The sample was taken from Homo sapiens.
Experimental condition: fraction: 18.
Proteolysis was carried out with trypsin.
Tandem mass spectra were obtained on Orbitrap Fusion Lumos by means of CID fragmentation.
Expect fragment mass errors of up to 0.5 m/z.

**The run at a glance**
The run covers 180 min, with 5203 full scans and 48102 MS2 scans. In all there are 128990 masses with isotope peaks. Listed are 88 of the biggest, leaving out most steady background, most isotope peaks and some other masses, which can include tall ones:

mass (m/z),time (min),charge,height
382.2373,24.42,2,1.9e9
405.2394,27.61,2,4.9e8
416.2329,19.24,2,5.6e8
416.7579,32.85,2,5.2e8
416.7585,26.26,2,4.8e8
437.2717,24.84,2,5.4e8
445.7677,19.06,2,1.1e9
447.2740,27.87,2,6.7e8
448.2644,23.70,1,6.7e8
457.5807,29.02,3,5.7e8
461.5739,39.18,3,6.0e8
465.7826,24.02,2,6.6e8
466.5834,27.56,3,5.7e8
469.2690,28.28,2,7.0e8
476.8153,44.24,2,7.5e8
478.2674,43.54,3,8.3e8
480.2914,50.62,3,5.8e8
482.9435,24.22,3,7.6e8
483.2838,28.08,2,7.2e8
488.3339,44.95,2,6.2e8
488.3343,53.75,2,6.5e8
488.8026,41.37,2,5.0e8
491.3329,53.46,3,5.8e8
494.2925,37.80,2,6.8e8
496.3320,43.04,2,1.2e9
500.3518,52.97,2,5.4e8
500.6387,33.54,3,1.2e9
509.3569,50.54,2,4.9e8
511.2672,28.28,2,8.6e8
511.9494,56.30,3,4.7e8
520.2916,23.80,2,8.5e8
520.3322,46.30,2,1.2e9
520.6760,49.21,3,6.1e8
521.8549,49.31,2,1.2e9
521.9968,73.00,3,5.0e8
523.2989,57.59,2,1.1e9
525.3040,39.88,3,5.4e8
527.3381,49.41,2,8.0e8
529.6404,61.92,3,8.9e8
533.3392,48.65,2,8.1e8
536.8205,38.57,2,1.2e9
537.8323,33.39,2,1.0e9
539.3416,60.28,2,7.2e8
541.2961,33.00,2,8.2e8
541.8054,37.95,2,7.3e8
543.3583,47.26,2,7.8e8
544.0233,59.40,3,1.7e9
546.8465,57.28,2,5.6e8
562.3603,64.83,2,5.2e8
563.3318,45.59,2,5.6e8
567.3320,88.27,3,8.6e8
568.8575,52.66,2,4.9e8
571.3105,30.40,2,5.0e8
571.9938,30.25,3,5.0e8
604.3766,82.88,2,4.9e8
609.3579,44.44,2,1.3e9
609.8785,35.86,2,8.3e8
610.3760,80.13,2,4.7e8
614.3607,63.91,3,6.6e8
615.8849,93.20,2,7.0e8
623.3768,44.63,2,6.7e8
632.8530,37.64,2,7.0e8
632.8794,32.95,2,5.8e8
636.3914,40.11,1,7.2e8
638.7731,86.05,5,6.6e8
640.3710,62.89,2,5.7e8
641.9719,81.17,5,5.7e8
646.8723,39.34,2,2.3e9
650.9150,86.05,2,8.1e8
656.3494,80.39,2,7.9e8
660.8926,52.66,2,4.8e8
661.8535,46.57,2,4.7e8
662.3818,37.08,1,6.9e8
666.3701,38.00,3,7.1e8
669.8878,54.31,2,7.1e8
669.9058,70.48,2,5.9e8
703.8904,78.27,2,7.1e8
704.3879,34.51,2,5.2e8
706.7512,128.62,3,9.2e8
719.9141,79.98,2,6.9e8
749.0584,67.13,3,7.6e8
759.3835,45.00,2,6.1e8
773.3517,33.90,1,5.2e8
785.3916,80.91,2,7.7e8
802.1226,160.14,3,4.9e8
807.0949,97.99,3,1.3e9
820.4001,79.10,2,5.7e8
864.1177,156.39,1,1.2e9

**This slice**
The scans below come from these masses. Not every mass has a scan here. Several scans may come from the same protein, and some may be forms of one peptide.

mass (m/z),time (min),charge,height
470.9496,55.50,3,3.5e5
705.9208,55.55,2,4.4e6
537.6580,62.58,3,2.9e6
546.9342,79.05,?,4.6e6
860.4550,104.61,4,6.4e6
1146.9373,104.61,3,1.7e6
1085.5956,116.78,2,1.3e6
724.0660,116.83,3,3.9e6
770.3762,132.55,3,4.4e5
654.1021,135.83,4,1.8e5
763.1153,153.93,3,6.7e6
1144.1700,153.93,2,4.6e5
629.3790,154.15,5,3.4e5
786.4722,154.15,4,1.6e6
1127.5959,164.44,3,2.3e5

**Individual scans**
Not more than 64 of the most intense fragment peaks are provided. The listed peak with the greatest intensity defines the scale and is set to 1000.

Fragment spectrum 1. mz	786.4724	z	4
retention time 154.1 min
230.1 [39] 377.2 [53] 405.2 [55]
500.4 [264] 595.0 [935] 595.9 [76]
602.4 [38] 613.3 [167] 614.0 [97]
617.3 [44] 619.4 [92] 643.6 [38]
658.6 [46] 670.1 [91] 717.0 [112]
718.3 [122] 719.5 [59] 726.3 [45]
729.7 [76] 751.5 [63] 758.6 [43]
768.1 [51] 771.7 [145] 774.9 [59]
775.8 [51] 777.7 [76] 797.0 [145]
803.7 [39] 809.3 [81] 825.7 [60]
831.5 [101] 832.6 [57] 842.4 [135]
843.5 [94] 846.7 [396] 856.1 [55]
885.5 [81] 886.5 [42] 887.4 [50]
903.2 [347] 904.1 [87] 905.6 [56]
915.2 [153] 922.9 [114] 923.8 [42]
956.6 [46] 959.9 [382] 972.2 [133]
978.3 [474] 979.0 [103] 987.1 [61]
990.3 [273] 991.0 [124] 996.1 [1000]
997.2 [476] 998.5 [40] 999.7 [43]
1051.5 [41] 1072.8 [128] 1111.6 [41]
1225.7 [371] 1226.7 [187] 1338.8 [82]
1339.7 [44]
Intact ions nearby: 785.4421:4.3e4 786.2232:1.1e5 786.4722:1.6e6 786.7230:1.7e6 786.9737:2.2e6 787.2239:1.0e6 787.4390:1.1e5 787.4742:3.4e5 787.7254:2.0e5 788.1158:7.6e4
Peak identities:
y4 758.6
y6 +IQ 999.7
y6++ 500.4
y8 +PE 1225.7
y8++ 613.3
y9 +L 1338.8
y9++ 670.1
y12++ +C(+57.02)VI 856.1
y14++ +PF 978.3
y15+++ +K(+229.16) 771.7
y16+++ +I 809.3
y17+++ +V 842.4
y18+++ +E 885.5
y19+++ +L 922.9
b1 +(+229.16)-F 377.2
b3 +LE 619.4
b4 +V 718.3
b5 +I 831.5
b6++ +K(+229.16) 595.0
b7++ +P 643.6
b8++ +F 717.0
b9++ +C(+57.02) 797.0
b10++ +V 846.7
b11++ +I 903.2
b12++ +L 959.9
b14++ +PE 1072.8
b17+++ +IQK(+229.16) 915.2
b19+++ +PE 990.3
y7-NH3 1111.6
b4 M+1 719.5
b5 M+1 832.6
y8 M+1 1226.7
y9 M+1 1339.7
Putative peptide: (+229.16)-FLEVIK(+229.16)PFC(+57.02)VILPEIQK(+229.16)PER
ID confidence: high, 99%

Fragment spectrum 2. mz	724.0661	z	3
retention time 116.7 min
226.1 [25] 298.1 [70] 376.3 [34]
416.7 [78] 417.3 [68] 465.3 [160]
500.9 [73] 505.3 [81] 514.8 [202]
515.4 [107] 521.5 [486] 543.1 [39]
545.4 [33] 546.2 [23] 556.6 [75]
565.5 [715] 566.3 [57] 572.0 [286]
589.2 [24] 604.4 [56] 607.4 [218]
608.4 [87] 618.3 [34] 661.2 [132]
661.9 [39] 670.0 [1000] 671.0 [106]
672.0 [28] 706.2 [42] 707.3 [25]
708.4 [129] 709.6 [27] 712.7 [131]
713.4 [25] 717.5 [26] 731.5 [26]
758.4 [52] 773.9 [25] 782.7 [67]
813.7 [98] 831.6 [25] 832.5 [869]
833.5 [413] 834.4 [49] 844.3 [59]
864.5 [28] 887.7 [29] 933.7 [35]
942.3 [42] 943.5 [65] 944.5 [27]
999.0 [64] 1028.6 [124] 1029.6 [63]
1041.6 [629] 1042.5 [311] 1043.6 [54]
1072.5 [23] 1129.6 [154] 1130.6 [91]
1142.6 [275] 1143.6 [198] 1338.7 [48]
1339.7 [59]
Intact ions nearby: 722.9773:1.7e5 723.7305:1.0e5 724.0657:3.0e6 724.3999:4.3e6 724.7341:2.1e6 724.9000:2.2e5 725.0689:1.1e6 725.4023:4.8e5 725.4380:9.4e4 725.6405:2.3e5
Peak identities:
y3 +ELR 417.3
y4 +Q 545.4
y6 +NV 758.4
y8 +PW 1041.6
y8++ 521.5
y9 +T 1142.6
y9++ 572.0
y11 +PV 1338.7
y11++ 670.0
b3 +(+229.16)-LTY 607.4
b5 +PQ 832.5
b6++ +P 465.3
b7 +V 1028.6
b7++ 514.8
b8 +T 1129.6
b8++ 565.5
b12++ 813.7
y11-H2O++ or y11-NH3++ 661.2
b3 M+1 608.4
b5 M+1 833.5
b7 M+1 1029.6
y8 M+1 1042.5
b8 M+1 1130.6
y9 M+1 1143.6
Putative peptide: (+229.16)-LTYPQPVTPWNVQELR
ID confidence: high, 99%

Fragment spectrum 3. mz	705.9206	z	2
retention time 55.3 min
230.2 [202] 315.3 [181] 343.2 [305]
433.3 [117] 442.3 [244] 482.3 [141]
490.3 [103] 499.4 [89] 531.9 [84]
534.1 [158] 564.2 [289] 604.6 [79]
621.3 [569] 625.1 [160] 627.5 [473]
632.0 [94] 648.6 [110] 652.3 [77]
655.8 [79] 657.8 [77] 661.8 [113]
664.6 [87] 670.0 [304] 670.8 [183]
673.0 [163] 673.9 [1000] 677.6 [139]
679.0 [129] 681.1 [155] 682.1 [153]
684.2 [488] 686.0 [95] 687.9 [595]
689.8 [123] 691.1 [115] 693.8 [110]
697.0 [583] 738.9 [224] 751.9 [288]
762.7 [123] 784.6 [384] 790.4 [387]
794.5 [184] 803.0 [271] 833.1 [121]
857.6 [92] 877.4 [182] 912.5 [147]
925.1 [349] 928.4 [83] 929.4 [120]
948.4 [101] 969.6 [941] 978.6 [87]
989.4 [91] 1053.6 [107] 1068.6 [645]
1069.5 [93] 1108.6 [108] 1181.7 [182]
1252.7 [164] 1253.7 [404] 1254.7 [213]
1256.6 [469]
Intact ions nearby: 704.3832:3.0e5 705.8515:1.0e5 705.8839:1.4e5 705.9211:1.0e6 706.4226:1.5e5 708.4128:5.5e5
Peak identities:
y2 +GK(+229.16) 433.3
y4 +ST 621.3
y5 +Y 784.6
y6 +Q 912.5
y7 +G 969.6
y8 +V 1068.6
b1 +(+229.16)-L 343.2
b2 +V 442.3
b3 +G 499.4
b4 +Q 627.5
b5 +Y 790.4
b6 +S 877.4
b7 +T 978.6
a1 315.3
prec-H2O++ 697.0
y8 M+1 1069.5
Putative peptide: (+229.16)-LVGQYSTGK(+229.16)
ID confidence: high, 99%

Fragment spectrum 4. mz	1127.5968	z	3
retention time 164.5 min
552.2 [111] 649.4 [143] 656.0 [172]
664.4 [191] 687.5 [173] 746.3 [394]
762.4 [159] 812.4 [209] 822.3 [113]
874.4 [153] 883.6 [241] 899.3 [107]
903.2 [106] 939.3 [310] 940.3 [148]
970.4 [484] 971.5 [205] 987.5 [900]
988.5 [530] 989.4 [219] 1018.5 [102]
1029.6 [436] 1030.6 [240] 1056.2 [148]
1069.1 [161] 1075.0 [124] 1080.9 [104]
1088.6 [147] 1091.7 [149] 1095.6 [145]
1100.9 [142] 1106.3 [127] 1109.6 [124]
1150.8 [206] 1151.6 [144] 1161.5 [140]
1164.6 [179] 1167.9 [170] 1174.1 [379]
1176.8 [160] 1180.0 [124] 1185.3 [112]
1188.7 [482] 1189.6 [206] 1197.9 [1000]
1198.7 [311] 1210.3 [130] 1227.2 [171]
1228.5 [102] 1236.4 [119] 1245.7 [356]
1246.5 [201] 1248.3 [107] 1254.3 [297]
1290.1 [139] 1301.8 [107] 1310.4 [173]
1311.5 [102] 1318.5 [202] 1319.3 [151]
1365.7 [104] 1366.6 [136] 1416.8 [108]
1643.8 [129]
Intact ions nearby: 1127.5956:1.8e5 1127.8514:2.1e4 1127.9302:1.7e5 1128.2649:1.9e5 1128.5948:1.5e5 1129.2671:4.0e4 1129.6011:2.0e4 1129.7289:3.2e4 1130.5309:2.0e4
Peak identities:
y4 649.4
y5 +L 762.4
y8 +PGI 1029.6
y10 +DT 1245.7
y21++ 1197.9
y22++ +L 1254.3
y23++ +Q 1318.5
b4 746.3
b5 +Q 874.4
b6 +L 987.5
b19++ 1176.8
b22++ +PGI 1310.4
y21-H2O++ 1188.7
b6-NH3 970.4
b14-H2O++ 903.2
b6-NH3 M+1 971.5
b6 M+1 988.5
y8 M+1 1030.6
y10 M+1 1246.5
Putative peptide: (+229.16)-FM(+15.99)C(+47.98)AQLPNPVLDSISIIDTPGILSGEK(+229.16)
ID confidence: low, 40%

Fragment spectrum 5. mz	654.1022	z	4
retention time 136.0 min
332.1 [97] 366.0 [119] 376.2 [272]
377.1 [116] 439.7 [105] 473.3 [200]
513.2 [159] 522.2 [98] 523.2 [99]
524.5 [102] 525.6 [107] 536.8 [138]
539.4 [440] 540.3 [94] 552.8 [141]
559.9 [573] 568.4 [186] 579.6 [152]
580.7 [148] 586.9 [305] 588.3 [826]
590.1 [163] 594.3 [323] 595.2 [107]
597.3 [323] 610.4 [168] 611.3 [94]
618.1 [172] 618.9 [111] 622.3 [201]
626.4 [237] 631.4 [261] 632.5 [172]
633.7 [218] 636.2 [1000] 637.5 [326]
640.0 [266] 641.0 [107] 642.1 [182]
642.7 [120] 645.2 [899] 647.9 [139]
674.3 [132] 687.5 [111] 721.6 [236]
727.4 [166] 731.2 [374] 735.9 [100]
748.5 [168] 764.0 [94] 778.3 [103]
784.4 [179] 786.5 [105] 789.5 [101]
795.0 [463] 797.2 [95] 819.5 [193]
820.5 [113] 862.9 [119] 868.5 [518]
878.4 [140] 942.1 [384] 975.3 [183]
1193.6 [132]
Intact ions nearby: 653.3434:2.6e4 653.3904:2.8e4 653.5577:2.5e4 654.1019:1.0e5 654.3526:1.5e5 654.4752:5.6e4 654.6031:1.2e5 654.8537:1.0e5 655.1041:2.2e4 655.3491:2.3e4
Peak identities:
y5 594.3
y6 +H 731.2
y7 +F 878.4
y7++ 439.7
y9++ +FF 586.9
y12++ +PPE 748.5
b6++ 559.9
b9++ +PPE 721.6
b11++ +FF 868.5
b12++ +F 942.1
b10++ or b16+++ 795.0
y5 M+1 595.2
Putative peptide: (+229.16)-FLTGIK(+229.16)PPEFFFHC(+57.02)MAGR
ID confidence: high, 99%

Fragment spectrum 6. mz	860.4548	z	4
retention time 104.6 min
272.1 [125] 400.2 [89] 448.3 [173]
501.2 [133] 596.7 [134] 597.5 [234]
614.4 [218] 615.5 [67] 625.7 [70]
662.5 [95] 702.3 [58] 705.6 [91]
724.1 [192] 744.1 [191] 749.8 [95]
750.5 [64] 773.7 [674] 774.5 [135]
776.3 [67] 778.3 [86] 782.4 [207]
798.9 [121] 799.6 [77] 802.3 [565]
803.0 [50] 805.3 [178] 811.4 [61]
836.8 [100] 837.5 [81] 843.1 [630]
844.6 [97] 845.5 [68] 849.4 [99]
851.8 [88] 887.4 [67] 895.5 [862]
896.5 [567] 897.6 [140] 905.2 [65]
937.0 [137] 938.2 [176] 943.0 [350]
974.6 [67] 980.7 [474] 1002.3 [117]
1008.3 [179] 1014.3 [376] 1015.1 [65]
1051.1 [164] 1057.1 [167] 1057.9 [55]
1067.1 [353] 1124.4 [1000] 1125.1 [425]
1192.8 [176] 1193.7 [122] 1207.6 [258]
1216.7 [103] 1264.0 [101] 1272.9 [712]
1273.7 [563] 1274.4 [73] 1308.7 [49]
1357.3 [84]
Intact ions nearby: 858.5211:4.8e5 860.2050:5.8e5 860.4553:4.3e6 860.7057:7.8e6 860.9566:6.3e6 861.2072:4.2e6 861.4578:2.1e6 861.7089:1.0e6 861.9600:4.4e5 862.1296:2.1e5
Peak identities:
y2 +PR 272.1
y3 +Q 400.2
y4 +T 501.2
y5 +L 614.4
y8 +PAL 895.5
y8++ 448.3
y11 +PSL 1192.8
b8++ 724.1
b9++ +V 773.7
b10++ +G 802.3
b14++ 1002.3
b16++ +ED 1124.4
b19++ +PSL 1272.9
b3-NH3 799.6
y5 M+1 615.5
y8 M+1 896.5
y11 M+1 1193.7
Putative peptide: (+229.16)-K(+229.16)TQEQDEEVGLGTEEDPSLPALLTQPR
ID confidence: high, 99%

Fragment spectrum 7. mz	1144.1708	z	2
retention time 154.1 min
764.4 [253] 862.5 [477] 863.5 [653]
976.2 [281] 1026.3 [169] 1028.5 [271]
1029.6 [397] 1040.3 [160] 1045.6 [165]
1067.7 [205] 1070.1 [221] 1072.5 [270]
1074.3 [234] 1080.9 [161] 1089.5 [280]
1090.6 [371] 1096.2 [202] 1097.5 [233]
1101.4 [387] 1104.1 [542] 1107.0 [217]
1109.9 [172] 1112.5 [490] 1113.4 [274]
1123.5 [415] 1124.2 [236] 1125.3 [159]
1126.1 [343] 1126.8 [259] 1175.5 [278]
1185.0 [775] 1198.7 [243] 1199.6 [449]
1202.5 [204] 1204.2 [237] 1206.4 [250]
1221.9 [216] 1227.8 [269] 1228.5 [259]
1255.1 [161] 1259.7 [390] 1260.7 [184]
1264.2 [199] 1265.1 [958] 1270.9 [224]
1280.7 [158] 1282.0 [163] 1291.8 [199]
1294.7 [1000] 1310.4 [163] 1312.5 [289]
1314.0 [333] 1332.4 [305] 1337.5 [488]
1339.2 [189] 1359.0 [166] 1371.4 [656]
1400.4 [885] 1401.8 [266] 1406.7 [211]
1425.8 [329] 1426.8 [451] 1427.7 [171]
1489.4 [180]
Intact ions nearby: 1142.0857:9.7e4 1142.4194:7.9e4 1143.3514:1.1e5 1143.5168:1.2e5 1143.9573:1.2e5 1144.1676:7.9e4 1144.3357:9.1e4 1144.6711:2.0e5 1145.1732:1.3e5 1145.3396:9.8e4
Peak identities:
y5 862.5
y7 +NL 1089.5
y9 +GI 1259.7
b7 1028.5
b9 +GI 1198.7
b11 +NL 1425.8
y9 M+1 1260.7
Putative peptide: (+229.16)-ELVLNTEGINLPELFK(+229.16)
ID confidence: fairly high, 90%

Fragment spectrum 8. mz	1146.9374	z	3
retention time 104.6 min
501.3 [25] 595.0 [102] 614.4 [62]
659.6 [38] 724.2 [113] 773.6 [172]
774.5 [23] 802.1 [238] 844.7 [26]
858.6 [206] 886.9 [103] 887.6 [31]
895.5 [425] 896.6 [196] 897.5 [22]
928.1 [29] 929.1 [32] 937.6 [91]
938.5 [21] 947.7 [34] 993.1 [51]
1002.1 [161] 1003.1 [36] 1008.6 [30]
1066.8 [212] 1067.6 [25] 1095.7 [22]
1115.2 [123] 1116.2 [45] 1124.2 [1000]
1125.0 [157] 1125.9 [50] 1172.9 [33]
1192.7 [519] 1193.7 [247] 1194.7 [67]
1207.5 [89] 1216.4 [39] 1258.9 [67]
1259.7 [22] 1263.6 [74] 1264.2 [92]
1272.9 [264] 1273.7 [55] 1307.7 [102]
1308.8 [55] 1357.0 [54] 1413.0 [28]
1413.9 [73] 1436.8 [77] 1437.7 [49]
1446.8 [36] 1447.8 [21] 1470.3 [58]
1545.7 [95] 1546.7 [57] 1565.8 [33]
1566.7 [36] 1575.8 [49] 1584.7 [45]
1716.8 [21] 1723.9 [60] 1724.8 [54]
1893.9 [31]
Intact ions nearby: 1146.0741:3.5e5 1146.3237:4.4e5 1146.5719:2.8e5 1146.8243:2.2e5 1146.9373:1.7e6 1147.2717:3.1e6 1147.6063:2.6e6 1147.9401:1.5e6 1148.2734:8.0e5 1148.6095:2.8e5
Same neutral mass as scan 6, in a different charge state and at about the same time. Shared peaks include that scan's b10++, b14++, b16++, b19++, y4, y5, y8 and y11.
Peak identities:
y4 501.3
y5 +L 614.4
y8 +PAL 895.5
y9 +L 1008.6
y10 +S 1095.7
y11 +P 1192.7
y12 +D 1307.7
y13 +E 1436.8
y14 +E 1565.8
y16 +GT 1723.9
y18 +GL 1893.9
y18++ 947.7
b6++ 595.0
b7++ +E 659.6
b8 +E 1446.8
b8++ 724.2
b9 +V 1545.7
b9++ 773.6
b10++ +G 802.1
b11++ +L 858.6
b12++ +G 886.9
b13++ +T 937.6
b14++ +E 1002.1
b15++ +E 1066.8
b16++ +D 1124.2
b17++ +P 1172.9
b18++ +S 1216.4
b19++ +L 1272.9
b14-H2O++ 993.1
b16-H2O++ 1115.2
b18-H2O++ or b18-NH3++ 1207.5
y8 M+1 896.6
y11 M+1 1193.7
y12 M+1 1308.8
y13 M+1 1437.7
b8 M+1 1447.8
b9 M+1 1546.7
y14 M+1 1566.7
y16 M+1 1724.8
Putative peptide: (+229.16)-K(+229.16)TQEQDEEVGLGTEEDPSLPALLTQPR
ID confidence: high, 99%

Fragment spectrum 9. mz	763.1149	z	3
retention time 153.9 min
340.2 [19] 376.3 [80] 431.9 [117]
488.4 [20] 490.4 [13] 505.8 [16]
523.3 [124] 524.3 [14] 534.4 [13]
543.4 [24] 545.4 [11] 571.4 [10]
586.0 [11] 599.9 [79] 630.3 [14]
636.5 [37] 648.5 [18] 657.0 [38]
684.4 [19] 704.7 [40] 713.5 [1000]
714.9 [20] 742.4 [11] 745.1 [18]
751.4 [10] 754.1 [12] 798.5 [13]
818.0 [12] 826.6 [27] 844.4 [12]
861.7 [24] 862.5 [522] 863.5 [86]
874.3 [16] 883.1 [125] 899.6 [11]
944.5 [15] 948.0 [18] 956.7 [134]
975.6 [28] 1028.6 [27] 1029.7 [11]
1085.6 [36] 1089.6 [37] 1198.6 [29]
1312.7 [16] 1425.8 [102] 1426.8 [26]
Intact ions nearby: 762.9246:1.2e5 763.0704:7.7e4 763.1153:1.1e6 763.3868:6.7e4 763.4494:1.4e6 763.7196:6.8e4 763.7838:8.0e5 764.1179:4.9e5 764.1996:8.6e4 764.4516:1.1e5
Same neutral mass as scan 7, in a different charge state and at about the same time. Shared peaks include that scan's b7, b9, b11, y5 and y7.
Peak identities:
y1 +K(+229.16) 376.3
y2 +F 523.3
y3 +L 636.5
y5 +PE 862.5
y5++ 431.9
y6 +L 975.6
y7 +N 1089.6
b3 +(+229.16)-ELV 571.4
b4 +L 684.4
b5 +N 798.5
b7 +TE 1028.6
b8 +G 1085.6
b9 +I 1198.6
b9++ 599.9
b10 +N 1312.7
b10++ 657.0
b11 +L 1425.8
b11++ 713.5
b13++ +PE 826.6
b14++ +L 883.1
b15++ +F 956.7
b11-H2O++ 704.7
y2 M+1 524.3
y5 M+1 863.5
b7 M+1 1029.7
b11 M+1 1426.8
Putative peptide: (+229.16)-ELVLNTEGINLPELFK(+229.16)
ID confidence: high, 99%

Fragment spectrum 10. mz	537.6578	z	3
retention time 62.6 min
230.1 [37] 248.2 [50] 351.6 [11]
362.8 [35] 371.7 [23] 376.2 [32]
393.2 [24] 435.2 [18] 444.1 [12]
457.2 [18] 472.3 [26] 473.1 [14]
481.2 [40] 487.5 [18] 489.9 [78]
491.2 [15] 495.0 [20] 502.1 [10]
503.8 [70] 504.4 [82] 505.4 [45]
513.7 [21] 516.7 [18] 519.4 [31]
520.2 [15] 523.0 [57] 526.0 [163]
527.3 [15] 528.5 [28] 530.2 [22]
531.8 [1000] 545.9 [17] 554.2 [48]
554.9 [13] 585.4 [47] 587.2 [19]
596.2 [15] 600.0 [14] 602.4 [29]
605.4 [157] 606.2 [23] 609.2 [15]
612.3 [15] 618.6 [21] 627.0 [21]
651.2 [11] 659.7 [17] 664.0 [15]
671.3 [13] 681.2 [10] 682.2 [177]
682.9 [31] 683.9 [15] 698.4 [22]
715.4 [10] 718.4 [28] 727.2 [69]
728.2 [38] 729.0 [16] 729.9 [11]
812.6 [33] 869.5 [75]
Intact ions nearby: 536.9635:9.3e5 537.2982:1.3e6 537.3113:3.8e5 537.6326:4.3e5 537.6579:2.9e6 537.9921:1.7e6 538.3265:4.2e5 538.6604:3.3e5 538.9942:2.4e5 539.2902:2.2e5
Peak identities:
y1 +K(+229.16) 376.2
y2 +Q 504.4
y3 +T 605.4
y4++ +H 371.7
b3 +(+229.16)-LLE 585.4
b4 +L 698.4
b5 +N 812.6
b6 +G 869.5
b7++ +H 503.8
b8++ +T 554.2
b9++ +Q 618.6
prec-H2O+++ 531.8
y3 M+1 606.2
Putative peptide: (+229.16)-LLELNGHTQK(+229.16)
ID confidence: high, 99%

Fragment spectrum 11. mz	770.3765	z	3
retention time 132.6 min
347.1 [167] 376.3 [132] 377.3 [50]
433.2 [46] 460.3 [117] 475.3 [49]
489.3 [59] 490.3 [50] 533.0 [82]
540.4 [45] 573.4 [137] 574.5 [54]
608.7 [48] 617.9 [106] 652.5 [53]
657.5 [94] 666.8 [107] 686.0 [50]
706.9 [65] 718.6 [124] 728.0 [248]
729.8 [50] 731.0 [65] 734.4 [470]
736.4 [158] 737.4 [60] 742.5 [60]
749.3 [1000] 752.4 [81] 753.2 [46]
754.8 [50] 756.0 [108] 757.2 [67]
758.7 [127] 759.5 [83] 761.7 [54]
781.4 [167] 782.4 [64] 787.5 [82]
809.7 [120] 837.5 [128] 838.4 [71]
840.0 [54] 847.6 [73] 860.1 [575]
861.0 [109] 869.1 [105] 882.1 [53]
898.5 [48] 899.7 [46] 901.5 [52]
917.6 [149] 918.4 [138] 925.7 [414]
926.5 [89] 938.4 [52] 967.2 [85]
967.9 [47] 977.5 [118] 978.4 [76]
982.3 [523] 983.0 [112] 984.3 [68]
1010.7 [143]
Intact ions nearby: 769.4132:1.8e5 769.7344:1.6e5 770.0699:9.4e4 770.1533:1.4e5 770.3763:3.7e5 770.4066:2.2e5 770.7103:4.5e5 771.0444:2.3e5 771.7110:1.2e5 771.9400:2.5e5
Peak identities:
y3 +GDR 347.1
y4 +L 460.3
y5 +L 573.4
y6 +Y 736.4
y7 +T 837.5
y11++ 666.8
b3 +(+229.16)-QM(+15.99)F 652.5
b4 +E 781.4
b6 +PV 977.5
b7++ +S 533.0
b11++ 787.5
b12++ +Y 869.1
b13++ +L 925.7
b14++ +L 982.3
b15++ +G 1010.7
y13-H2O++ 756.0
b10-H2O++ 728.0
b12-H2O++ 860.1
y5 M+1 574.5
y6 M+1 737.4
b4 M+1 782.4
y7 M+1 838.4
b6 M+1 978.4
Putative peptide: (+229.16)-QM(+15.99)FEPVSC(+57.02)TFTYLLGDR
ID confidence: high, 99%

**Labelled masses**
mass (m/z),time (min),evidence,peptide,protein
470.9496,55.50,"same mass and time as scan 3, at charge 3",(+229.16)-LVGQYSTGK(+229.16),EHD1 (or a close relative)
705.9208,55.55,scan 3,(+229.16)-LVGQYSTGK(+229.16),EHD1 (or a close relative)
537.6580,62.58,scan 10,(+229.16)-LLELNGHTQK(+229.16),WDR41
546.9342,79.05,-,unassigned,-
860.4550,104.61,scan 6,(+229.16)-K(+229.16)TQEQDEEVGLGTEEDPSLPALLTQPR,POLR1A
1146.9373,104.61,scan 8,(+229.16)-K(+229.16)TQEQDEEVGLGTEEDPSLPALLTQPR,POLR1A
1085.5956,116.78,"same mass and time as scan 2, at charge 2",(+229.16)-LTYPQPVTPWNVQELR,POLR1A
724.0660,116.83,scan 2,(+229.16)-LTYPQPVTPWNVQELR,POLR1A
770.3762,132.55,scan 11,(+229.16)-QM(+15.99)FEPVSC(+57.02)TFTYLLGDR,ETHE1
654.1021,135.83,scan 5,(+229.16)-FLTGIK(+229.16)PPEFFFHC(+57.02)MAGR,POLR1A
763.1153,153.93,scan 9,(+229.16)-ELVLNTEGINLPELFK(+229.16),POLR1A
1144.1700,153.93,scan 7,(+229.16)-ELVLNTEGINLPELFK(+229.16),POLR1A
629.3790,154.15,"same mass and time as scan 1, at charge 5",(+229.16)-FLEVIK(+229.16)PFC(+57.02)VILPEIQK(+229.16)PER,SEC61A1
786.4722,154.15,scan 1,(+229.16)-FLEVIK(+229.16)PFC(+57.02)VILPEIQK(+229.16)PER,SEC61A1
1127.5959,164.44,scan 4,(+229.16)-FM(+15.99)C(+47.98)AQLPNPVLDSISIIDTPGILSGEK(+229.16) (only a guess),"EHD1, if the peptide is right"

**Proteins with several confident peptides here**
- Scans 2, 5, 6, 7, 8 and 9: 4 peptides of DNA-directed RNA polymerase I subunit RPA1 (POLR1A, O95602). These scans cover residues 466-481, 955-972, 1458-1484 and 1575-1590 of its 1720 residues.